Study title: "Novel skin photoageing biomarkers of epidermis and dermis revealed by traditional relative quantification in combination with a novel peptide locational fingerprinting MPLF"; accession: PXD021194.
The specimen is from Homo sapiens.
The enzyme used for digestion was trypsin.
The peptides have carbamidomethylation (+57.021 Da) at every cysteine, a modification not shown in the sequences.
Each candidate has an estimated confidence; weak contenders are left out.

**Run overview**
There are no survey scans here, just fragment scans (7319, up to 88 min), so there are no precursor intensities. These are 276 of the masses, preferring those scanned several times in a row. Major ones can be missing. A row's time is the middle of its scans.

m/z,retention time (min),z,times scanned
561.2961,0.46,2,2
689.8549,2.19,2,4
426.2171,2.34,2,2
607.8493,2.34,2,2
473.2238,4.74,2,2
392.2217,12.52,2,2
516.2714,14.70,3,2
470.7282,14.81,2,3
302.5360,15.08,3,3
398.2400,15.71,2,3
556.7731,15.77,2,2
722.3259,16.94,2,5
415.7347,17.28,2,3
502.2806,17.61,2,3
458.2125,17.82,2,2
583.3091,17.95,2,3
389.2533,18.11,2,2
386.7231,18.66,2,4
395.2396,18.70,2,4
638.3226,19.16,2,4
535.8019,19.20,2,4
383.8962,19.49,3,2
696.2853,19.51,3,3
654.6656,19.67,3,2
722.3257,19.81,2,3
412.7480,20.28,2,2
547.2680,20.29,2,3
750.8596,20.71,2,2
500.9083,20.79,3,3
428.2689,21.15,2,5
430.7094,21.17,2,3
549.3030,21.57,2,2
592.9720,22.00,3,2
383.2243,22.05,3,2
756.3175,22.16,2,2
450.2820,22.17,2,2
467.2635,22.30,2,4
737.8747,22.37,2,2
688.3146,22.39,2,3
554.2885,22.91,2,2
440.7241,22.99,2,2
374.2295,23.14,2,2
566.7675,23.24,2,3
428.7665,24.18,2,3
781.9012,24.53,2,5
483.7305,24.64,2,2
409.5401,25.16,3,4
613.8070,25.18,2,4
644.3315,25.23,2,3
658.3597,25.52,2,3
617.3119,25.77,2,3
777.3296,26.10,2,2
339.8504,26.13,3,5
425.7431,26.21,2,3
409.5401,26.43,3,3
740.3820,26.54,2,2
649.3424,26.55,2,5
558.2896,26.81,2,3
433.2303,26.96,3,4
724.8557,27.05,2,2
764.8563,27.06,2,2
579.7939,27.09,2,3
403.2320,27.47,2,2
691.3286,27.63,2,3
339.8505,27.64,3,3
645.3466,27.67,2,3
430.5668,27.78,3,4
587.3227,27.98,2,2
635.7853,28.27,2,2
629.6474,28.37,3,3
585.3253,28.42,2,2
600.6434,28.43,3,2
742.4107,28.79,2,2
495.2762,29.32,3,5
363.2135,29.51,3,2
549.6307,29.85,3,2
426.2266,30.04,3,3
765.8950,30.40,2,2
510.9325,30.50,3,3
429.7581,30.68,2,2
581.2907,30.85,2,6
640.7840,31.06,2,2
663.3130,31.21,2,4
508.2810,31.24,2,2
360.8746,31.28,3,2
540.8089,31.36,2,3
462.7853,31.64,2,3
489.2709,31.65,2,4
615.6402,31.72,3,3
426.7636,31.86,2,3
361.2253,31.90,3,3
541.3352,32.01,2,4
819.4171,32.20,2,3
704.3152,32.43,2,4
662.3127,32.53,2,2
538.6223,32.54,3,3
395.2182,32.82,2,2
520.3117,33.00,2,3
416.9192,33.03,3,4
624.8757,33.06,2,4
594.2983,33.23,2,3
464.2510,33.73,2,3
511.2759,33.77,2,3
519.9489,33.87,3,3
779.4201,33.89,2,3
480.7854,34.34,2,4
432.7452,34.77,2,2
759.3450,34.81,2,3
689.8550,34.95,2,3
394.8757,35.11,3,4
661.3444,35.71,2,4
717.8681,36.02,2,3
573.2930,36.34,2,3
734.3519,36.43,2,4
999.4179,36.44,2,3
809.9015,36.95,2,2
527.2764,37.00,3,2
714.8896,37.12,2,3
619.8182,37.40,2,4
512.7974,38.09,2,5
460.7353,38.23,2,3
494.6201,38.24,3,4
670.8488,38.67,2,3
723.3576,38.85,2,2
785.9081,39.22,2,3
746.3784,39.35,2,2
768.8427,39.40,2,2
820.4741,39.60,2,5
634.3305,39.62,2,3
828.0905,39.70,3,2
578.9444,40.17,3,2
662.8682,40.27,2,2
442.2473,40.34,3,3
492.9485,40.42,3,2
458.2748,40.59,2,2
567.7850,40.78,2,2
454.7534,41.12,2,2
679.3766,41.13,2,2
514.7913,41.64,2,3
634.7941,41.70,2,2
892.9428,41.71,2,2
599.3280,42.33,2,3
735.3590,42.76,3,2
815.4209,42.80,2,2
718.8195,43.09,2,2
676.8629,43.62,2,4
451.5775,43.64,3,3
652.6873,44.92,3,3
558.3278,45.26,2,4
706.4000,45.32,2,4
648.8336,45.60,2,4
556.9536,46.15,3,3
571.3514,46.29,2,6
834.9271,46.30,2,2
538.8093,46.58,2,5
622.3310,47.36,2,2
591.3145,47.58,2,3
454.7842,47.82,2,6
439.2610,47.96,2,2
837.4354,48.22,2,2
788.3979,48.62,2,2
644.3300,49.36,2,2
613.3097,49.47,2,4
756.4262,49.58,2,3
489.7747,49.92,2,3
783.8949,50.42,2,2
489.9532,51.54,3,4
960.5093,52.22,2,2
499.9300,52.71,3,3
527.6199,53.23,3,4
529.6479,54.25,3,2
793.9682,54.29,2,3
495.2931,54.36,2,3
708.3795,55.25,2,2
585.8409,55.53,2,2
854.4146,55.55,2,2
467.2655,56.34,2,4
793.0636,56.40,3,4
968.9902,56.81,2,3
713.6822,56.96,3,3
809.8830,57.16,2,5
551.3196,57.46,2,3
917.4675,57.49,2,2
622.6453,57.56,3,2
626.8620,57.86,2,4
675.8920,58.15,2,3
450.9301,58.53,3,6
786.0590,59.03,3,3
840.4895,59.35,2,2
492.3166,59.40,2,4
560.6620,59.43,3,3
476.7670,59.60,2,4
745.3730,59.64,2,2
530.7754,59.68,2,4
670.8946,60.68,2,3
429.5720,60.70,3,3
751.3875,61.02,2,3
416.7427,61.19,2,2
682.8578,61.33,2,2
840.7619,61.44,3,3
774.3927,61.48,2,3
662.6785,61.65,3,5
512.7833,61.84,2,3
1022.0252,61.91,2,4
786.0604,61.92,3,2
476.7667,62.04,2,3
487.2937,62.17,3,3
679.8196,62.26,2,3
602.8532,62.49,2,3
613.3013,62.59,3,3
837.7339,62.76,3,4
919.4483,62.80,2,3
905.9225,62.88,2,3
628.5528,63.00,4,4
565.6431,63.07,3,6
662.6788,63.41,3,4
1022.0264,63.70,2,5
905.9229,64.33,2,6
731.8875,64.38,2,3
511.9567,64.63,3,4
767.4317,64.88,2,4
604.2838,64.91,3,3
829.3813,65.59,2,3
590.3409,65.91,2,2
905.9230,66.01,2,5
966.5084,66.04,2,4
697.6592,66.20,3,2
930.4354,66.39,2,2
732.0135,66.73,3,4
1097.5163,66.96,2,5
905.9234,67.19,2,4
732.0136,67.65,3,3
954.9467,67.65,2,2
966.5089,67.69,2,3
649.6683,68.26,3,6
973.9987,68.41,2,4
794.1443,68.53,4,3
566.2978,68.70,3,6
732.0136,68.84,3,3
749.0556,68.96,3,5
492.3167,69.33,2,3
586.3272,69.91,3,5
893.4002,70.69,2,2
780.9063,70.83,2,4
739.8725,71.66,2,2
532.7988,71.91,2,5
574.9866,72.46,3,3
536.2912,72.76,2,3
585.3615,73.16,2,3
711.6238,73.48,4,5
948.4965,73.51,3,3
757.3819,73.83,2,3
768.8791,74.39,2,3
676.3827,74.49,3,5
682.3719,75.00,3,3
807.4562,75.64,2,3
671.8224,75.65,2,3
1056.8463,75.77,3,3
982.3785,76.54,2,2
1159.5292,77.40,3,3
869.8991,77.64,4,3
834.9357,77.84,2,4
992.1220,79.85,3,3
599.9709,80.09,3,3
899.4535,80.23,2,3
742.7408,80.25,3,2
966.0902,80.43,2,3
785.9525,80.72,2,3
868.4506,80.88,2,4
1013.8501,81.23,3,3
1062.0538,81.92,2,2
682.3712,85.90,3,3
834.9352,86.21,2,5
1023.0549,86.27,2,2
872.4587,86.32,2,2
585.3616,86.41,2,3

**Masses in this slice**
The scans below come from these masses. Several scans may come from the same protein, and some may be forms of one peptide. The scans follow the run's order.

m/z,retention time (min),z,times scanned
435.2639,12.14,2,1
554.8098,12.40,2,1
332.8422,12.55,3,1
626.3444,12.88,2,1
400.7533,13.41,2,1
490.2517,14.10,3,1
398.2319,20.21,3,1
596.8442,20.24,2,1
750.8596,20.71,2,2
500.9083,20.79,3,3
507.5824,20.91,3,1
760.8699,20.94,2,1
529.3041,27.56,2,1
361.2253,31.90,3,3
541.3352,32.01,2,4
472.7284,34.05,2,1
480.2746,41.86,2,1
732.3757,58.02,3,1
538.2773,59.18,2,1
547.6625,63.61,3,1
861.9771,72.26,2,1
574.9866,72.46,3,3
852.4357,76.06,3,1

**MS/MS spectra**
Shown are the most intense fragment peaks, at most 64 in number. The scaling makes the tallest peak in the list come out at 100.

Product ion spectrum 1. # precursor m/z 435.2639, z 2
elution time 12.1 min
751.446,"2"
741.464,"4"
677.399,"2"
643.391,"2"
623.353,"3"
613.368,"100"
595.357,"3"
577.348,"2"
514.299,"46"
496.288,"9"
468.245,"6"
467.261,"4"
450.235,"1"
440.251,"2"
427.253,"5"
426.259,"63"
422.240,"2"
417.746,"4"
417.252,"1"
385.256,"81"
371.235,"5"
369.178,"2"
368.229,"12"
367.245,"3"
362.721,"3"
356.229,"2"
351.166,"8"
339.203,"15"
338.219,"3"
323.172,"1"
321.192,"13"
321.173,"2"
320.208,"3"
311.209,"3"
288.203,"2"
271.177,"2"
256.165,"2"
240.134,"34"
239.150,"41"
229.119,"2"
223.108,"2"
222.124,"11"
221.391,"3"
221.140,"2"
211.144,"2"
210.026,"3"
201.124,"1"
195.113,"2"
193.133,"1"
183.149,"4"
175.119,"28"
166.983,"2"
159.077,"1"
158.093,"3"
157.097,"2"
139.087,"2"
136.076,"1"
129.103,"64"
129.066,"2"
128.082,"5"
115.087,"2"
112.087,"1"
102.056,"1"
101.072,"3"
Match: QKVEPLR (prob. 99%)
Peak assignments: a1 = 101.07 | E immonium = 102.06 | R-NH3 immonium = 112.09 | y1-NH3 = 158.09 | y1 = 175.12 | internal PL-CO = 183.15 | internal VE-CO = 201.12 | internal PL = 211.14 | internal VE = 229.12 | b2-H2O = 239.15 | b2-NH3 = 240.13 | y2-NH3 = 271.18 | y2 = 288.20 | b3-H2O = 338.22 | b3-NH3 = 339.20 | b3 = 356.23 | y6-NH3++ = 362.72 | y3-H2O = 367.25 | y3-NH3 = 368.23 | y6++ = 371.24 | y3 = 385.26 | precursor-H2O++ = 426.26 | b4-H2O = 467.26 | b4-NH3 = 468.25 | y4-H2O = 496.29 | y4 = 514.30 | y5-H2O = 595.36 | y5 = 613.37 | b6-H2O = 677.40 | y6 = 741.46

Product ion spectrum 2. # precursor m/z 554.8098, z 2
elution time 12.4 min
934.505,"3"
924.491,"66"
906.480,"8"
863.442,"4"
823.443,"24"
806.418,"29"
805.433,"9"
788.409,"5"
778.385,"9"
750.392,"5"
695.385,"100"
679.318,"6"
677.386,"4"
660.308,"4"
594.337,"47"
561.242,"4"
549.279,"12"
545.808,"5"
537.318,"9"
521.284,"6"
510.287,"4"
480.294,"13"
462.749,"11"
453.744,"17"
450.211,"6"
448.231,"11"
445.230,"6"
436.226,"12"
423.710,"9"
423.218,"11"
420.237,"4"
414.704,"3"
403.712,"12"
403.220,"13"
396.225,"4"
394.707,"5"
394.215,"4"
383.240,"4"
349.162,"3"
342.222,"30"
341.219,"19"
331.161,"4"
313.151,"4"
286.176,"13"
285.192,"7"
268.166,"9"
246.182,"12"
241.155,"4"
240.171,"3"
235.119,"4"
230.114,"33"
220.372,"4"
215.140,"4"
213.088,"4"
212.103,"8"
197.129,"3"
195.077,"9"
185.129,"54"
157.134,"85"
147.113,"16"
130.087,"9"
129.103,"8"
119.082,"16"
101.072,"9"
Match: ALTQTGGPHVK (prob. 99%)
Peak assignments: Q immonium = 101.07 | y1-H2O = 129.10 | y1-NH3 = 130.09 | y1 = 147.11 | a2 = 157.13 | b2 = 185.13 | internal LT-H2O = 197.13 | internal GGP = 212.10 | internal LT = 215.14 | internal TQ = 230.11 | internal PH = 235.12 | y2 = 246.18 | b3-H2O = 268.17 | b3 = 286.18 | internal TGGP = 313.15 | internal TQT = 331.16 | internal GGPH = 349.16 | y3 = 383.24 | b4-H2O = 396.23 | y8-H2O++ = 403.22 | y8-NH3++ = 403.71 | b9-H2O++ = 423.22 | b9-NH3++ = 423.71 | y9-H2O++ = 453.74 | y9++ = 462.75 | y4 = 480.29 | y10-H2O++ = 510.29 | y5 = 537.32 | precursor-H2O++ = 545.81 | y6 = 594.34 | y7 = 695.39 | y8-H2O = 805.43 | y8-NH3 = 806.42 | y8 = 823.44 | b9 = 863.44 | y9-H2O = 906.48 | y9 = 924.49

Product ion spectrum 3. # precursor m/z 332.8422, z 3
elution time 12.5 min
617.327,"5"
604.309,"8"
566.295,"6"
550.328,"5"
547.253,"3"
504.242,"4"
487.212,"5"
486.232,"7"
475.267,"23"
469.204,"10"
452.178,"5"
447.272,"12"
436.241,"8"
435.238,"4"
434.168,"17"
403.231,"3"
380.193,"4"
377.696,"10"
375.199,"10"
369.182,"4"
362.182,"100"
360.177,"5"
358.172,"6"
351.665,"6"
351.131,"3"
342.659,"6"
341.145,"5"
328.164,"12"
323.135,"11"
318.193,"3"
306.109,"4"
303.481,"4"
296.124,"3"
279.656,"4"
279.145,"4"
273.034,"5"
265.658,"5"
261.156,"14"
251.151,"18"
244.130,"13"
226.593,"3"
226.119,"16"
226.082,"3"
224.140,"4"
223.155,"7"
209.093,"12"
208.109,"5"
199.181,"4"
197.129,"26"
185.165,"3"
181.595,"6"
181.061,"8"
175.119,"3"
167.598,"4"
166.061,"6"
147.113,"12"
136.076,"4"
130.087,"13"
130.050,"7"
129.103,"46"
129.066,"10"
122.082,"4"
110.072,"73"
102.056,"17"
Match: EIHLENNK (prob. 99%)
Peak assignments: a1 = 102.06 | H immonium = 110.07 | y1-H2O = 129.10 | y1-NH3 = 130.09 | y1 = 147.11 | b3-H2O++ = 181.60 | internal IH-CO = 223.16 | y2-NH3 = 244.13 | internal IH = 251.15 | y2 = 261.16 | y3-NH3 = 358.17 | b3-H2O = 362.18 | y6-NH3++ = 369.18 | y3 = 375.20 | y6++ = 377.70 | b3 = 380.19 | b4-H2O = 475.27 | y4-H2O = 486.23 | y4-NH3 = 487.21 | y4 = 504.24 | b5-H2O = 604.31 | y5 = 617.33

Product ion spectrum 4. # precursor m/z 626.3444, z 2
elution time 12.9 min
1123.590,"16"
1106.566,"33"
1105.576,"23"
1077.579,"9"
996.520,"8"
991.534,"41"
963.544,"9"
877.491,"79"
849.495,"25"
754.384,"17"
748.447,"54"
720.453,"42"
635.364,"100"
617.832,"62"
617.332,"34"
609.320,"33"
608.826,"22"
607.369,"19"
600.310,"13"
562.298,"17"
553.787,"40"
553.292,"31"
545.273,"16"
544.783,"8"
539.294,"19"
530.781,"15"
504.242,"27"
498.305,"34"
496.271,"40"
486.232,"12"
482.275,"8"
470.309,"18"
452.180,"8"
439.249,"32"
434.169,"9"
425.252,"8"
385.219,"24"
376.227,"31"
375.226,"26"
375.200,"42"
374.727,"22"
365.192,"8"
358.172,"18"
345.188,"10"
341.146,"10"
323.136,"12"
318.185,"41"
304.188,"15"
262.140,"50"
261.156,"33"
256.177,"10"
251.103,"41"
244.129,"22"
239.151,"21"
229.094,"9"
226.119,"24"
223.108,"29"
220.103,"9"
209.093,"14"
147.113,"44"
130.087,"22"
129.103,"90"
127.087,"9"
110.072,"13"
Against scan 3, the neutral mass is about 255.17 Da heavier. Recurring here: that scan's y1, y2, y3, y4 and y5. Shifted by that mass: scan 3's b3 to 635.36 (b5 here).
Match: VREIHLENNK (prob. 99%)
Peak assignments: H immonium = 110.07 | y1-H2O = 129.10 | y1-NH3 = 130.09 | y1 = 147.11 | internal NN = 229.09 | b2-NH3 = 239.15 | y2-NH3 = 244.13 | b2 = 256.18 | y2 = 261.16 | b5++ = 318.19 | y3-NH3 = 358.17 | b6++ = 374.73 | y3 = 375.20 | b3 = 385.22 | b7++ = 439.25 | a4 = 470.31 | y4-H2O = 486.23 | b8++ = 496.27 | b4 = 498.31 | y4 = 504.24 | b9-NH3++ = 544.78 | b9++ = 553.29 | a5 = 607.37 | y5 = 617.33 | precursor-NH3++ = 617.83 | b5 = 635.36 | a6 = 720.45 | b6 = 748.45 | y6 = 754.38 | a7 = 849.50 | b7 = 877.49 | a8 = 963.54 | b8 = 991.53 | y8 = 996.52 | a9 = 1077.58 | b9 = 1105.58

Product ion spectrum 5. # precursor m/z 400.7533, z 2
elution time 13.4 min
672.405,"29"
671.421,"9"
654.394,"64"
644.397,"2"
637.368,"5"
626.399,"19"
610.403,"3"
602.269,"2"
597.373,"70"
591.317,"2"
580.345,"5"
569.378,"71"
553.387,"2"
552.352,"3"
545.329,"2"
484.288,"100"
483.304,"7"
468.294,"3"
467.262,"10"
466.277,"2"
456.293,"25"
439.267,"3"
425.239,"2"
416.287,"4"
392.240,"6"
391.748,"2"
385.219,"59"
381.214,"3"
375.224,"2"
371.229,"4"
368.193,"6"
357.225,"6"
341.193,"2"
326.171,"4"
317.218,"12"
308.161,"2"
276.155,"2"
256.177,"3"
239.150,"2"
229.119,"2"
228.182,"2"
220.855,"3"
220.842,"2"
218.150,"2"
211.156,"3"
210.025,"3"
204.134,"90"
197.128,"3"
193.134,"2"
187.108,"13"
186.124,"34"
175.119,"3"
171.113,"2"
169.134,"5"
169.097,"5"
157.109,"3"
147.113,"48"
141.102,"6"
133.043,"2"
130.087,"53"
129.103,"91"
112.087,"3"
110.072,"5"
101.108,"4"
Match: RVEVLGK (prob. 55%) or RVEVIGK (prob. 45%)
Peak assignments for the leading candidate: K immonium = 101.11 | R-NH3 immonium = 112.09 | y1-H2O = 129.10 | y1-NH3 = 130.09 | y1 = 147.11 | internal LG = 171.11 | y2-H2O = 186.12 | y2-NH3 = 187.11 | y2 = 204.13 | a2 = 228.18 | internal VE = 229.12 | b2-NH3 = 239.15 | b2 = 256.18 | y3 = 317.22 | a3 = 357.23 | b3-NH3 = 368.19 | b3 = 385.22 | precursor-H2O++ = 391.75 | precursor-NH3++ = 392.24 | y4 = 416.29 | a4 = 456.29 | b4-H2O = 466.28 | b4-NH3 = 467.26 | b4 = 484.29 | y5 = 545.33 | a5 = 569.38 | b5-NH3 = 580.35 | b5 = 597.37 | a6 = 626.40 | b6-NH3 = 637.37 | y6 = 644.40 | b6 = 654.39

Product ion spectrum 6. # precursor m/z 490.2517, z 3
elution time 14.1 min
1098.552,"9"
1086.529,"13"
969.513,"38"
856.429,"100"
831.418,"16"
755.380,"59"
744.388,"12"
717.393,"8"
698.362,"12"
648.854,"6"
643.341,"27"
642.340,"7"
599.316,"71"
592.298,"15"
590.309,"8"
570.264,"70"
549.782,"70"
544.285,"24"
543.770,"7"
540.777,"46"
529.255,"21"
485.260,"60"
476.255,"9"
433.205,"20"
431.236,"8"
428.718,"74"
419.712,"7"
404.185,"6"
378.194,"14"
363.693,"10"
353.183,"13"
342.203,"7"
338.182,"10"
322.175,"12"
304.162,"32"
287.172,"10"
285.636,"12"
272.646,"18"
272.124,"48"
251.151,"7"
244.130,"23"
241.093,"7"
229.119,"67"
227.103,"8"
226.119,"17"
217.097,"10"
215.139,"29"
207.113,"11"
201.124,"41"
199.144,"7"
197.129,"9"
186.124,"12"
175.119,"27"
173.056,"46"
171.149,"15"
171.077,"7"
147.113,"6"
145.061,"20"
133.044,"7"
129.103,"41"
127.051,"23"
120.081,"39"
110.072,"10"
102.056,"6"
Match: DGVVEITGKHEER (prob. 99%)
Peak assignments: E immonium = 102.06 | H immonium = 110.07 | a2 = 145.06 | internal VV-CO = 171.15 | b2 = 173.06 | y1 = 175.12 | internal GK = 186.12 | internal IT-H2O = 197.13 | internal VV = 199.14 | internal VE-CO = 201.12 | internal IT = 215.14 | internal VE = 229.12 | a3 = 244.13 | b3 = 272.12 | y4++ = 285.64 | internal TGK = 287.17 | y2 = 304.16 | internal VEI = 342.20 | b4-H2O = 353.18 | y6++ = 378.19 | y7-H2O++ = 419.71 | y7++ = 428.72 | y3 = 433.21 | y8-H2O++ = 476.26 | y8++ = 485.26 | y9-H2O++ = 540.78 | y9++ = 549.78 | y4 = 570.26 | y10-H2O++ = 590.31 | y10++ = 599.32 | y11++ = 648.85 | y5 = 698.36 | y6 = 755.38 | y7 = 856.43 | y8 = 969.51 | y9 = 1098.55

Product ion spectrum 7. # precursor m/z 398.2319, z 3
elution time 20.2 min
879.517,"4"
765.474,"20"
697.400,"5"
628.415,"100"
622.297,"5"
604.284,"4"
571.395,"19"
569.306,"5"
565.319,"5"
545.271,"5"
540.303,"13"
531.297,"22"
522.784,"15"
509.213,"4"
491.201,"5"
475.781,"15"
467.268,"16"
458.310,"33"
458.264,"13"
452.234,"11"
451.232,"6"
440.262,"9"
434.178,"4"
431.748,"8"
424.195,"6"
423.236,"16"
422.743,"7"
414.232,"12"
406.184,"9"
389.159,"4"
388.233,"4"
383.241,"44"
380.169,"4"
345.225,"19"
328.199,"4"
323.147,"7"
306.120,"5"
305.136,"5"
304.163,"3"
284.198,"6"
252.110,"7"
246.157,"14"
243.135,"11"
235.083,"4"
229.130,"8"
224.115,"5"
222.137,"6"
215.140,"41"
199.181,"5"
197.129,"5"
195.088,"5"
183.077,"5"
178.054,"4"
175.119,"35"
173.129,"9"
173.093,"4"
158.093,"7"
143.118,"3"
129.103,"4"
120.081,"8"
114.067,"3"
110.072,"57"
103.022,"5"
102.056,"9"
Match: LEANHGLLVAR (prob. 99%)
Peak assignments: E immonium = 102.06 | H immonium = 110.07 | y1-NH3 = 158.09 | y1 = 175.12 | internal HG = 195.09 | a2 = 215.14 | internal NH-CO = 224.12 | y2-NH3 = 229.13 | b2 = 243.14 | y2 = 246.16 | internal NH = 252.11 | internal GLL = 284.20 | internal ANH = 323.15 | y3-NH3 = 328.20 | y3 = 345.23 | internal ANHG = 380.17 | y7++ = 383.24 | y8-NH3++ = 431.75 | y8++ = 440.26 | y4 = 458.31 | y9-NH3++ = 467.27 | y9++ = 475.78 | y10-H2O++ = 531.30 | y10++ = 540.30 | y5 = 571.40 | b6-H2O = 604.28 | b6 = 622.30 | y6 = 628.42 | y7 = 765.47 | y8 = 879.52

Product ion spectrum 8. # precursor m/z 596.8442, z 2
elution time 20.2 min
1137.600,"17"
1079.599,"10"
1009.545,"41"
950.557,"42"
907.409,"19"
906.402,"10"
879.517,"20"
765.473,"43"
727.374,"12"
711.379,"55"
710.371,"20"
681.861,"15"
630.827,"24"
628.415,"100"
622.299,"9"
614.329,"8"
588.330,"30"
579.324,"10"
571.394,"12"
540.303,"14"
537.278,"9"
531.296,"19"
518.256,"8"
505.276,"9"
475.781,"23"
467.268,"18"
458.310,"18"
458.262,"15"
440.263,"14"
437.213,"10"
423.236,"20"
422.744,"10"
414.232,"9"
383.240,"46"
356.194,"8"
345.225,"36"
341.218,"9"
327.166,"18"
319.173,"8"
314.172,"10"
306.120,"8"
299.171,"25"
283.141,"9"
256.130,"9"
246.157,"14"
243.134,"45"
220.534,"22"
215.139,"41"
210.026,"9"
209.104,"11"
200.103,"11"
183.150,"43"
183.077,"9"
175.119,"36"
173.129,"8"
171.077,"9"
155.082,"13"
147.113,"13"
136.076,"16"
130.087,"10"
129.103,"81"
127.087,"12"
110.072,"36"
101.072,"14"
The same neutral mass as scan 7, at another charge and at about the same time. Shared peaks include scan 7's y5, y6, y7, y7++, y8, y8++, y9++ and y10++.
Match: LEANHGLLVAR (prob. 99%)
Peak assignments: H immonium = 110.07 | y1 = 175.12 | a2 = 215.14 | b2 = 243.13 | y2 = 246.16 | b5++ = 283.14 | b3 = 314.17 | y3 = 345.23 | y7++ = 383.24 | y8++ = 440.26 | y4 = 458.31 | y9-NH3++ = 467.27 | y9++ = 475.78 | y10-H2O++ = 531.30 | y10++ = 540.30 | y5 = 571.39 | precursor-NH3++ = 588.33 | b6 = 622.30 | y6 = 628.42 | y7 = 765.47 | y8 = 879.52 | y9 = 950.56 | y10 = 1079.60

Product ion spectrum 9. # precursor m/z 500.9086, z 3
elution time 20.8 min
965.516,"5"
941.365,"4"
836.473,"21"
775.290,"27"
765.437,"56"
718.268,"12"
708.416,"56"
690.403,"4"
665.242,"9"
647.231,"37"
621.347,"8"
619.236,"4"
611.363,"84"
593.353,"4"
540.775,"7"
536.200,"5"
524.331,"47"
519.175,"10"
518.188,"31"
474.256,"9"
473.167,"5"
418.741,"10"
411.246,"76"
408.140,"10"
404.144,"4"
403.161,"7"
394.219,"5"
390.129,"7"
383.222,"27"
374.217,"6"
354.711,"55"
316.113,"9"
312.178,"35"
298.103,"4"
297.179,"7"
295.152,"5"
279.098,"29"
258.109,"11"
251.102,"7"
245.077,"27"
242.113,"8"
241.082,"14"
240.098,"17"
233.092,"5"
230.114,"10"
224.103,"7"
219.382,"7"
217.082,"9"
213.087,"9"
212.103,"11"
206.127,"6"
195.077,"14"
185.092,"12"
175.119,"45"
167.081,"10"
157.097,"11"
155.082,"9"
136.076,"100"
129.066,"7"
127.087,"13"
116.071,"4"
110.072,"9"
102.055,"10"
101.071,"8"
Match: QEYDEAGPSIVHR (prob. 99%)
Peak assignments: a1 = 101.07 | E immonium = 102.06 | H immonium = 110.07 | internal GP-CO = 127.09 | internal AG = 129.07 | Y immonium = 136.08 | internal GP = 155.08 | internal PS-CO = 157.10 | internal PS-H2O = 167.08 | y1 = 175.12 | internal PS = 185.09 | y3++ = 206.13 | internal DE-CO = 217.08 | internal GPS-H2O = 224.10 | a2 = 230.11 | b2-H2O = 240.10 | b2-NH3 = 241.08 | internal GPS = 242.11 | internal DE = 245.08 | internal YD-CO = 251.10 | b2 = 258.11 | internal YD = 279.10 | y2-NH3 = 295.15 | y5-H2O++ = 297.18 | internal DEA-H2O = 298.10 | y2 = 312.18 | internal DEA = 316.11 | y6++ = 354.71 | y7-H2O++ = 374.22 | y7++ = 383.22 | internal EYD-H2O = 390.13 | y3-NH3 = 394.22 | b3-H2O = 403.16 | b3-NH3 = 404.14 | internal EYD = 408.14 | y3 = 411.25 | y8++ = 418.74 | y9-H2O++ = 474.26 | b4-H2O = 518.19 | b4-NH3 = 519.18 | y4 = 524.33 | b4 = 536.20 | y10++ = 540.78 | y5-H2O = 593.35 | y5 = 611.36 | b5-H2O = 647.23 | b5 = 665.24 | y6-H2O = 690.40 | y6 = 708.42 | b6-H2O = 718.27 | y7 = 765.44 | b7-H2O = 775.29 | y8 = 836.47 | y9 = 965.52

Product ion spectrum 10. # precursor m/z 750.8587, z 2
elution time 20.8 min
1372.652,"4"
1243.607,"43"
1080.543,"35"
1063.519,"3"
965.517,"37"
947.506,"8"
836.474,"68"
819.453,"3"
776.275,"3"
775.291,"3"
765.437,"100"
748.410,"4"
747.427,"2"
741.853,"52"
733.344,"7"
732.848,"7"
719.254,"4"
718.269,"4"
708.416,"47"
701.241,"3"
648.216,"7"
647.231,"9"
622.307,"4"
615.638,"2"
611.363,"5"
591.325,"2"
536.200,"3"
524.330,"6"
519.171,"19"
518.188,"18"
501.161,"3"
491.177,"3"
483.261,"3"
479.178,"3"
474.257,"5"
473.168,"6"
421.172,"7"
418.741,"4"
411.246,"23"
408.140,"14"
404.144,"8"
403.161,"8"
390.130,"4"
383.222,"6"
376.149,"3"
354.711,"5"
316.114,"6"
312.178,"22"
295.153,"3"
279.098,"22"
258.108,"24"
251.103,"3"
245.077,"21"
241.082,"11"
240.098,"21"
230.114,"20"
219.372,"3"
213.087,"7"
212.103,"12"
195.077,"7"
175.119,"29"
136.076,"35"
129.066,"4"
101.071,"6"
Same neutral mass as scan 9, at another charge and at about the same time. Recurring here: scan 9's y5, y6, y6++, y7, y7++, y8, y8++ and y9.
Match: QEYDEAGPSIVHR (prob. 99%)
Peak assignments: a1 = 101.07 | internal AG = 129.07 | Y immonium = 136.08 | y1 = 175.12 | a2 = 230.11 | b2-H2O = 240.10 | b2-NH3 = 241.08 | internal DE = 245.08 | internal YD-CO = 251.10 | b2 = 258.11 | internal YD = 279.10 | y2-NH3 = 295.15 | y2 = 312.18 | internal DEA = 316.11 | y6++ = 354.71 | y7++ = 383.22 | internal EYD-H2O = 390.13 | b3-H2O = 403.16 | b3-NH3 = 404.14 | internal EYD = 408.14 | y3 = 411.25 | y8++ = 418.74 | b3 = 421.17 | y9-H2O++ = 474.26 | internal YDEA = 479.18 | y9++ = 483.26 | b4-H2O = 518.19 | b4-NH3 = 519.17 | y4 = 524.33 | b4 = 536.20 | y5 = 611.36 | y11++ = 622.31 | b5-H2O = 647.23 | b5-NH3 = 648.22 | y6 = 708.42 | b6-H2O = 718.27 | b6-NH3 = 719.25 | precursor-H2O++ = 741.85 | y7-H2O = 747.43 | y7-NH3 = 748.41 | y7 = 765.44 | b7-H2O = 775.29 | b7-NH3 = 776.28 | y8-NH3 = 819.45 | y8 = 836.47 | y9-H2O = 947.51 | y9 = 965.52 | y10-NH3 = 1063.52 | y10 = 1080.54 | y11 = 1243.61 | y12 = 1372.65

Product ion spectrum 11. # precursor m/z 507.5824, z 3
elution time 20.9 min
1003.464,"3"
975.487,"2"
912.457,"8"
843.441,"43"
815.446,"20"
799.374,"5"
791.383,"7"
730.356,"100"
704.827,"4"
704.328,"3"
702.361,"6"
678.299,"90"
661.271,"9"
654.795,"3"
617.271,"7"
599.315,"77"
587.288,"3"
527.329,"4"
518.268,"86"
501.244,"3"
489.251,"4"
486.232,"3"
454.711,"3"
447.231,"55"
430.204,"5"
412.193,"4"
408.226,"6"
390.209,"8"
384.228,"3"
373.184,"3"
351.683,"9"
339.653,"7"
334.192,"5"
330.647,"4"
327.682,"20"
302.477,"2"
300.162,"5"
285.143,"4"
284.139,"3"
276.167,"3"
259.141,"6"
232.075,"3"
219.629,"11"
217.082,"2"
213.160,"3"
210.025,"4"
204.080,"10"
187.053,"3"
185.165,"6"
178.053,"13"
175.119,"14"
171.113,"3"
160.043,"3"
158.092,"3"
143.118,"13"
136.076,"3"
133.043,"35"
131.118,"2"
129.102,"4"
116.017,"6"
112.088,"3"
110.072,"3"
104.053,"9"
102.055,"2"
Match: IVRDDMLCAGNTR (prob. 99%)
Peak assignments: M immonium = 104.05 | R-NH3 immonium = 112.09 | C(cam) immonium = 133.04 | y1-NH3 = 158.09 | y1 = 175.12 | a2 = 185.17 | internal CA-CO = 204.08 | b2 = 213.16 | internal CA = 232.08 | y2-NH3 = 259.14 | y2 = 276.17 | b5++ = 300.16 | y6-H2O++ = 330.65 | y6++ = 339.65 | y3-NH3 = 373.18 | y3 = 390.21 | y4-NH3 = 430.20 | y4 = 447.23 | internal VRDD = 486.23 | y5-NH3 = 501.24 | y5 = 518.27 | b5 = 599.32 | y11++ = 654.80 | y6-NH3 = 661.27 | y6 = 678.30 | a6 = 702.36 | y12++ = 704.33 | y12++ iso1 = 704.83 | b6 = 730.36 | y7 = 791.38 | a7 = 815.45 | b7 = 843.44 | b8 = 1003.46

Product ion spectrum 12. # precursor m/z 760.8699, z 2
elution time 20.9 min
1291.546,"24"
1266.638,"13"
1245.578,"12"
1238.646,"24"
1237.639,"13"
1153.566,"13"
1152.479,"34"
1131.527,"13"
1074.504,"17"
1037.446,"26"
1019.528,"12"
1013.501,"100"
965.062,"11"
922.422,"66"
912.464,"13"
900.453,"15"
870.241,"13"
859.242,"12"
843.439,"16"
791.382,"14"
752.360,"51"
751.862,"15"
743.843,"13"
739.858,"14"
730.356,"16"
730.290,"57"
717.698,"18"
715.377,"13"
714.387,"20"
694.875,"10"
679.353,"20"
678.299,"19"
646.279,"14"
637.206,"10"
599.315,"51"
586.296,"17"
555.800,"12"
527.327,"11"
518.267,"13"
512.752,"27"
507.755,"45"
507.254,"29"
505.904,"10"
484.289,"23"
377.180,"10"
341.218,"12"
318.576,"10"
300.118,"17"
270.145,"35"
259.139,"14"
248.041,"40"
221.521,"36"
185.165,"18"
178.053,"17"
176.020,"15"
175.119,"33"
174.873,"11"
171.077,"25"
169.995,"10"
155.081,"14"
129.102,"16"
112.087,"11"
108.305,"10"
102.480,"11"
Same neutral mass as scan 11, in a different charge state and at about the same time. Recurring here: that scan's b5, b6, b7, y1, y5, y6 and y7.
Match: IVRDDMLCAGNTR (prob. 99%)
Peak assignments: R-NH3 immonium = 112.09 | y1 = 175.12 | a2 = 185.17 | y2-NH3 = 259.14 | b4 = 484.29 | y5 = 518.27 | b5 = 599.32 | y11-NH3++ = 646.28 | y6 = 678.30 | b6 = 730.36 | precursor-H2O++ = 751.86 | precursor-NH3++ = 752.36 | y7 = 791.38 | b7 = 843.44 | y8 = 922.42 | y9 = 1037.45 | b9 = 1074.50 | b10 = 1131.53 | y10 = 1152.48 | b11 = 1245.58 | y11-NH3 = 1291.55

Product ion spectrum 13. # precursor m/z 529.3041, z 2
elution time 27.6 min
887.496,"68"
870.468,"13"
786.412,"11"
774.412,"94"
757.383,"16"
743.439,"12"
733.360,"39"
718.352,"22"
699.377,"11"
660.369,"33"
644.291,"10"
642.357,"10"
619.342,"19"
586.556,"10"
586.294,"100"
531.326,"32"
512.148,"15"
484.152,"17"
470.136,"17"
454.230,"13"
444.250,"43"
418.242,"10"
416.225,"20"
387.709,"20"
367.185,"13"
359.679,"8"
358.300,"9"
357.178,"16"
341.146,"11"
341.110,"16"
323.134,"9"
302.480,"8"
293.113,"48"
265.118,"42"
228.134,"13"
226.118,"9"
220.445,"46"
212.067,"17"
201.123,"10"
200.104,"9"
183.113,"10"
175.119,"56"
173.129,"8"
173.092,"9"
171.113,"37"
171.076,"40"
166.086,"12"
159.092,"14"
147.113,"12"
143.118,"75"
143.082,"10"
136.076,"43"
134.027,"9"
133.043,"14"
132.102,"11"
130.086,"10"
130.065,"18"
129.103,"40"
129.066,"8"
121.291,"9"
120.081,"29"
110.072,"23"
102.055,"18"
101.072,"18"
Match: GILNEIKDR (prob. 99%)
Peak assignments: E immonium = 102.06 | a2 = 143.12 | b2 = 171.11 | y1 = 175.12 | internal LNE = 357.18 | y6++ = 387.71 | y3 = 418.24 | y7++ = 444.25 | y4 = 531.33 | y5-H2O = 642.36 | y5 = 660.37 | y6-NH3 = 757.38 | y6 = 774.41 | y7-NH3 = 870.47 | y7 = 887.50

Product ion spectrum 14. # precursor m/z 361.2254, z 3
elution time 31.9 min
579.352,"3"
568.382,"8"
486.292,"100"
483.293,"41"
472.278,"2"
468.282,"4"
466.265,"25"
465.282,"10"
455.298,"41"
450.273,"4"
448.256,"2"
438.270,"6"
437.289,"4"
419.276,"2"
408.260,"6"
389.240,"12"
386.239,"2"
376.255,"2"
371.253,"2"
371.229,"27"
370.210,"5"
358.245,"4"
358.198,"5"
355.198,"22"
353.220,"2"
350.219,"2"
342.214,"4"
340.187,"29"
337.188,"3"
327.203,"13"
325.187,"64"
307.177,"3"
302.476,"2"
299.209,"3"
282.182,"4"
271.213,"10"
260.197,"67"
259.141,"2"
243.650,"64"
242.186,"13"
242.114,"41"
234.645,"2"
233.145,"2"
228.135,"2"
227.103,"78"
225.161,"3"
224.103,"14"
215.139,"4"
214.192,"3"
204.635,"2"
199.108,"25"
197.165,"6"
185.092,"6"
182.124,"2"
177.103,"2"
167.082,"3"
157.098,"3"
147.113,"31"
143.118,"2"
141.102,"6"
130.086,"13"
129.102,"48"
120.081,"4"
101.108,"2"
Match: KIPSGLPELK (prob. 99%)
Peak assignments: a1 = 101.11 | y1-H2O = 129.10 | y1-NH3 = 130.09 | y1 = 147.11 | internal PS-CO = 157.10 | internal PS-H2O = 167.08 | internal PS = 185.09 | internal PE-CO = 199.11 | b4-H2O++ = 204.64 | a2 = 214.19 | internal PSG-H2O = 224.10 | b2-NH3 = 225.16 | internal PE = 227.10 | b5-H2O++ = 233.15 | y4-H2O++ = 234.65 | internal PSG = 242.11 | b2 = 242.19 | y4++ = 243.65 | y2 = 260.20 | internal LPE = 340.19 | internal IPSG = 355.20 | y3-H2O = 371.23 | y3 = 389.24 | b4-H2O = 408.26 | a5 = 455.30 | b5-H2O = 465.28 | b5-NH3 = 466.27 | b9++ = 468.28 | b5 = 483.29 | y4 = 486.29 | b6-NH3 = 579.35

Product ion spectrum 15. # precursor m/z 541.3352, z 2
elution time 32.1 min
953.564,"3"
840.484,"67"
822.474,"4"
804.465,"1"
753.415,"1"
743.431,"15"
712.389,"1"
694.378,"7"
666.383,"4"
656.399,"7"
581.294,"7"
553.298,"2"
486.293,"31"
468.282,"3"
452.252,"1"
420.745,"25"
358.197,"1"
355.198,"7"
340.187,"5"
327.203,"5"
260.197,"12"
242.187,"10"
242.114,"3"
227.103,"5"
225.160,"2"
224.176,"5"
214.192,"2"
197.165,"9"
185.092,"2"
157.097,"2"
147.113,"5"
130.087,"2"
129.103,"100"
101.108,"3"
The same neutral mass as scan 14, in a different charge state and at about the same time. The peaks in common include scan 14's b2, b9++, y1, y2 and y4.
Match: KIPSGLPELK (prob. 99%)
Peak assignments: a1 = 101.11 | y1-H2O = 129.10 | y1-NH3 = 130.09 | y1 = 147.11 | internal PS-CO = 157.10 | internal PS = 185.09 | a2 = 214.19 | b2-H2O = 224.18 | b2-NH3 = 225.16 | internal PE = 227.10 | internal PSG = 242.11 | b2 = 242.19 | y2 = 260.20 | internal LPE = 340.19 | internal IPSG = 355.20 | y8++ = 420.75 | internal PSGLP = 452.25 | b9++ = 468.28 | y4 = 486.29 | internal PSGLPE = 581.29 | y6 = 656.40 | y7 = 743.43 | b8-H2O = 804.47 | b8 = 822.47 | y8 = 840.48 | y9 = 953.56

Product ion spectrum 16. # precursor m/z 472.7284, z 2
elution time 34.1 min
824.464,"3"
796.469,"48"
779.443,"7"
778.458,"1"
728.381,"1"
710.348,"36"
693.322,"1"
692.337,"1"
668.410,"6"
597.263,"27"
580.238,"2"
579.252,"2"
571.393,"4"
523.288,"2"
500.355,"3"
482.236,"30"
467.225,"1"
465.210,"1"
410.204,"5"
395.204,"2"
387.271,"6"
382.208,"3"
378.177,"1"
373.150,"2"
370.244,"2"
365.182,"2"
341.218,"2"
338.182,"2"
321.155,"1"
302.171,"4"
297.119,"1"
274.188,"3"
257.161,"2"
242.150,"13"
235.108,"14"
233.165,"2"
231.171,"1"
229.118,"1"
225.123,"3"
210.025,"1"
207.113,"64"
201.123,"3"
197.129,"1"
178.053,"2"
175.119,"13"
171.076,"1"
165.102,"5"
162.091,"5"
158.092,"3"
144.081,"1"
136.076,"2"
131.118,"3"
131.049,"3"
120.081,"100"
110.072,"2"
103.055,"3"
Match: SFLDSGYR (prob. 99%)
Peak assignments: F immonium = 120.08 | Y immonium = 136.08 | y1-NH3 = 158.09 | y1 = 175.12 | internal LD-CO = 201.12 | a2 = 207.11 | internal LD = 229.12 | b2 = 235.11 | y2-NH3 = 321.16 | y2 = 338.18 | y3-NH3 = 378.18 | y3 = 395.20 | y4-NH3 = 465.21 | y4 = 482.24 | y5-H2O = 579.25 | y5-NH3 = 580.24 | y5 = 597.26 | y6-H2O = 692.34 | y6-NH3 = 693.32 | y6 = 710.35

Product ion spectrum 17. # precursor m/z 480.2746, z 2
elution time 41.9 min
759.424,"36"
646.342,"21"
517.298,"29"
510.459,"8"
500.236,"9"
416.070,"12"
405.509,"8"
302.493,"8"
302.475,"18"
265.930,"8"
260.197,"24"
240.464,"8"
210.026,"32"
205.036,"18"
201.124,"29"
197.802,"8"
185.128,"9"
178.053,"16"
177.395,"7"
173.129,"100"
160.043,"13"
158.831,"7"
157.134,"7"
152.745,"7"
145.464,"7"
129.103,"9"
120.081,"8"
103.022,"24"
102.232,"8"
Match: ISLEEQLK (prob. 99%)
Peak assignments: y1-H2O = 129.10 | a2 = 173.13 | b2 = 201.12 | y2 = 260.20 | internal LEEQ = 500.24 | y4 = 517.30 | y5 = 646.34 | y6 = 759.42

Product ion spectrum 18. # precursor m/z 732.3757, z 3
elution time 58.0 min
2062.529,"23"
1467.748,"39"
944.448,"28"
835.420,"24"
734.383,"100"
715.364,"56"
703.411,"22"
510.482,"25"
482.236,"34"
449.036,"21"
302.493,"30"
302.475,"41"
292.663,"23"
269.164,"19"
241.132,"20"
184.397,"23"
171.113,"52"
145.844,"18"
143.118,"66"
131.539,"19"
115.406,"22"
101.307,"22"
Match: AVAGNISDPGLQKSFLDSGYR (prob. 90%)
Peak assignments: a2 = 143.12 | b2 = 171.11 | y4 = 482.24 | y13++ = 734.38 | y15++ = 835.42 | y8 = 944.45 | y13 = 1467.75

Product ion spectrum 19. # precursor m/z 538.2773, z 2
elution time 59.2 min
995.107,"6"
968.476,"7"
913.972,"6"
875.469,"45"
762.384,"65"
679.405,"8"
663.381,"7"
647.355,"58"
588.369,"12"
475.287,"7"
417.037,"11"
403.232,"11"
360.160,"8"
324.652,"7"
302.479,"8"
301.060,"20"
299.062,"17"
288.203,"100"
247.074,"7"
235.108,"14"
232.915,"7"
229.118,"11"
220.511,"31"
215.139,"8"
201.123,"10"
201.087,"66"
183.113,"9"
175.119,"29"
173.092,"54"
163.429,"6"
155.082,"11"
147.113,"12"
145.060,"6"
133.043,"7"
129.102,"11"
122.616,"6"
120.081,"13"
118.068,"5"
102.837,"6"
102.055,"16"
Match: AEIDMLDIR (prob. 99%)
Peak assignments: E immonium = 102.06 | a2 = 173.09 | y1 = 175.12 | b2 = 201.09 | internal ID-CO = 201.12 | internal ID = 229.12 | internal DM = 247.07 | y2 = 288.20 | internal IDM = 360.16 | y3 = 403.23 | y5 = 647.36 | y6 = 762.38 | y7 = 875.47

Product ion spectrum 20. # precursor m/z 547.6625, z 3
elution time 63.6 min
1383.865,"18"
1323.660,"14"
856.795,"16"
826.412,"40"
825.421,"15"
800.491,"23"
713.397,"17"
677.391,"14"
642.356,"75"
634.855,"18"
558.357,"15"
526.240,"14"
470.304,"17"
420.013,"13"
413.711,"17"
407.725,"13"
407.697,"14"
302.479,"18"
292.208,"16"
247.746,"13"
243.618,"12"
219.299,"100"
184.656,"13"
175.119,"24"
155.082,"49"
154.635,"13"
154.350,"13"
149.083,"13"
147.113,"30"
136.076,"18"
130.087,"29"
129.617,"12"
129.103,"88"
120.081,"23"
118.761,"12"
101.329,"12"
Match: SRLLGDAKELANILK (prob. 99%)
Peak assignments: y1-H2O = 129.10 | y1-NH3 = 130.09 | y1 = 147.11 | b4 = 470.30 | y5 = 558.36 | b12++ = 634.86 | b6 = 642.36 | b7 = 713.40 | y7 = 800.49

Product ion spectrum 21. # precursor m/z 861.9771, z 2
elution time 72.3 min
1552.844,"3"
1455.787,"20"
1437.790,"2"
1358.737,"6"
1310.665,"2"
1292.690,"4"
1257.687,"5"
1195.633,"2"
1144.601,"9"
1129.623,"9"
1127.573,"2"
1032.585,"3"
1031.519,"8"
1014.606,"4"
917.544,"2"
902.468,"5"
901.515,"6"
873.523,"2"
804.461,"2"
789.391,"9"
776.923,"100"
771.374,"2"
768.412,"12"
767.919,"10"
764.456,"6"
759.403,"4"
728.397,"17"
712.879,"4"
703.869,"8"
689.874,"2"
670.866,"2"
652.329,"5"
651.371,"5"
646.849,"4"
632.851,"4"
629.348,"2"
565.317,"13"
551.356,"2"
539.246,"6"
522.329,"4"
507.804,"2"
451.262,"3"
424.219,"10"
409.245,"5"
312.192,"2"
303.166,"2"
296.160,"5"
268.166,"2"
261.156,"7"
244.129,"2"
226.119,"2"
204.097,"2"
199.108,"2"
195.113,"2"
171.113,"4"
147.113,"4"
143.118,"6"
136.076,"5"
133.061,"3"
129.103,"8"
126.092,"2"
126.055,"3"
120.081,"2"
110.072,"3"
Match: GLPPTLLELHLDYNK (prob. 99%)
Peak assignments: H immonium = 110.07 | y1-H2O = 129.10 | Y immonium = 136.08 | a2 = 143.12 | y1 = 147.11 | b2 = 171.11 | internal PP = 195.11 | internal PT = 199.11 | y2-NH3 = 244.13 | y2 = 261.16 | b3 = 268.17 | internal PPT = 296.16 | internal PTL = 312.19 | internal LPPT = 409.25 | y3 = 424.22 | internal PPTLL = 522.33 | y4 = 539.25 | y10++ = 629.35 | internal PPTLLE = 651.37 | y5 = 652.33 | y11-H2O++ = 670.87 | y12++ = 728.40 | y13-H2O++ = 767.92 | y13-NH3++ = 768.41 | y6-H2O = 771.37 | y13++ = 776.92 | y6 = 789.39 | y7 = 902.47 | y8 = 1031.52 | y9-NH3 = 1127.57 | y9 = 1144.60 | y10 = 1257.69 | y11 = 1358.74 | y12 = 1455.79 | y13 = 1552.84

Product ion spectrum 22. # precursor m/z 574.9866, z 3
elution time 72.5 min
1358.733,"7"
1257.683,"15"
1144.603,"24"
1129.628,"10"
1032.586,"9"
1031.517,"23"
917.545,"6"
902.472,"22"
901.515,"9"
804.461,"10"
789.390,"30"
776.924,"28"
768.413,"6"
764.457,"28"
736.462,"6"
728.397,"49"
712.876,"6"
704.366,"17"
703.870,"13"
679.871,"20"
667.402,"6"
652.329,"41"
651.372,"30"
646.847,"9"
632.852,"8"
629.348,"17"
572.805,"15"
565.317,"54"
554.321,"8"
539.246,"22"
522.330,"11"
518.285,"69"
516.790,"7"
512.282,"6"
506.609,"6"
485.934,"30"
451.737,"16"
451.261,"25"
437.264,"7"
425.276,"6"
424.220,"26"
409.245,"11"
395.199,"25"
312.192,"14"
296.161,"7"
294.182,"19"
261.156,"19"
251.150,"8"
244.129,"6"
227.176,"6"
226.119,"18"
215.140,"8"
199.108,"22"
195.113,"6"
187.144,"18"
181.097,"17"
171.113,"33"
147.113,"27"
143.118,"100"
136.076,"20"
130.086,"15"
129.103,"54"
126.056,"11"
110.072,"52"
Same neutral mass as scan 21, at another charge and at about the same time. The peaks in common include that scan's y7, y8, y9, y10, y10++, y11, y12++ and y13++.
Match: GLPPTLLELHLDYNK (prob. 99%)
Peak assignments: H immonium = 110.07 | y1-H2O = 129.10 | y1-NH3 = 130.09 | Y immonium = 136.08 | a2 = 143.12 | y1 = 147.11 | b2 = 171.11 | internal PT-H2O = 181.10 | internal TL-CO = 187.14 | internal PP = 195.11 | internal PT = 199.11 | internal TL = 215.14 | internal LL = 227.18 | y2-NH3 = 244.13 | internal LH = 251.15 | y2 = 261.16 | internal PTL-H2O = 294.18 | internal PPT = 296.16 | internal PTL = 312.19 | y6++ = 395.20 | internal LPPT = 409.25 | y3 = 424.22 | internal PTLL = 425.28 | y7++ = 451.74 | y12+++ = 485.93 | y13+++ = 518.29 | internal PPTLL = 522.33 | y4 = 539.25 | internal PTLLE = 554.32 | y9++ = 572.81 | y10++ = 629.35 | internal PPTLLE = 651.37 | y5 = 652.33 | internal PTLLEL = 667.40 | y11++ = 679.87 | y12++ = 728.40 | y13-NH3++ = 768.41 | y13++ = 776.92 | y6 = 789.39 | y7 = 902.47 | y8 = 1031.52 | y9 = 1144.60 | y10 = 1257.68 | y11 = 1358.73

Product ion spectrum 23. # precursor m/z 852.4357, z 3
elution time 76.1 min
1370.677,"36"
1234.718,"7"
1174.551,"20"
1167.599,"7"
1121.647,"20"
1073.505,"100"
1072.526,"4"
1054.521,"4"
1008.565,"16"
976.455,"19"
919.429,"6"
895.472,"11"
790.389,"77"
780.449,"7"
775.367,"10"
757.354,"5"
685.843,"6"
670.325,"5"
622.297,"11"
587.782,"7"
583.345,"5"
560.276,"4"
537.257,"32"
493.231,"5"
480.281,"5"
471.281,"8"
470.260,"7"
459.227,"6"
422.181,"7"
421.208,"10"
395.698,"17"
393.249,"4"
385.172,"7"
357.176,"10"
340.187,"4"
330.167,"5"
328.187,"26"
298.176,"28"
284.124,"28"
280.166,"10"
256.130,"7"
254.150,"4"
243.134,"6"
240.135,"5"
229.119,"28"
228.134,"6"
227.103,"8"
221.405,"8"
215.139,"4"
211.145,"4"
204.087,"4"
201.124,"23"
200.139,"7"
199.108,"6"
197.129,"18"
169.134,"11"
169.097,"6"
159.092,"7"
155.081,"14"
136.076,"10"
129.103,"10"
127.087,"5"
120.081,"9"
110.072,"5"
Match: PGGGPQGAPAAAGGGGVSHRAAETLQQR (prob. 60%) or DIVMTQAVFSNPVTLGTSASISCR at M+1 (prob. 10%)
Peak assignments for the leading candidate: H immonium = 110.07 | a2 = 127.09 | b2 = 155.08 | b8 = 622.30 | b10 = 790.39 | b25-NH3++ = 1054.52

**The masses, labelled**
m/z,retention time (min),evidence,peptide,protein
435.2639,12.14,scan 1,QKVEPLR,APOA1
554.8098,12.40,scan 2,ALTQTGGPHVK,FLNA
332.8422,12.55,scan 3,EIHLENNK,ASPN
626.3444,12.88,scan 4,VREIHLENNK,ASPN
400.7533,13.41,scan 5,RVEVLGK (I or L uncertain),CCN5 (or a close relative)
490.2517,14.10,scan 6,DGVVEITGKHEER,HSPB1
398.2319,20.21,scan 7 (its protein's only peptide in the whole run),LEANHGLLVAR,CAVIN3 (rests on one peptide)
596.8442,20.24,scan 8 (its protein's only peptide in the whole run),LEANHGLLVAR,CAVIN3 (rests on one peptide)
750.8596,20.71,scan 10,QEYDEAGPSIVHR,ACTA2 (or a close relative)
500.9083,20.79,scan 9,QEYDEAGPSIVHR,ACTA2 (or a close relative)
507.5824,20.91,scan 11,IVRDDMLCAGNTR,TPSB2 (or a close relative)
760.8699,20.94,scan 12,IVRDDMLCAGNTR,TPSB2 (or a close relative)
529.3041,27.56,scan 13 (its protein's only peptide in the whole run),GILNEIKDR,C8B (rests on one peptide)
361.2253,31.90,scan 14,KIPSGLPELK,ASPN
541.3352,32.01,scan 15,KIPSGLPELK,ASPN
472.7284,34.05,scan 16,SFLDSGYR,VCL
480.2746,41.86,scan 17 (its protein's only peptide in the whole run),ISLEEQLK,RABEP1 (rests on one peptide)
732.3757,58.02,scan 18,AVAGNISDPGLQKSFLDSGYR,VCL
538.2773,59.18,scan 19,AEIDMLDIR,ANXA4
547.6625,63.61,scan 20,SRLLGDAKELANILK,TGFBI
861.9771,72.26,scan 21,GLPPTLLELHLDYNK,ASPN
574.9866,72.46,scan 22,GLPPTLLELHLDYNK,ASPN
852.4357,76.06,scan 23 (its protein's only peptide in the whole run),PGGGPQGAPAAAGGGGVSHRAAETLQQR (uncertain),"DISC1, if the peptide is right (rests on one peptide)"

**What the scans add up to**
- Scans 3, 4, 14, 15, 21 and 22: 4 peptides of Asporin (ASPN, Q9BXN1). These scans cover residues 238-252, 291-300 and 303-312 of its 380 residues.
- Scans 16 and 18: 2 peptides of Vinculin (VCL, P18206). These scans cover residues 803-823 of its 1134 residues.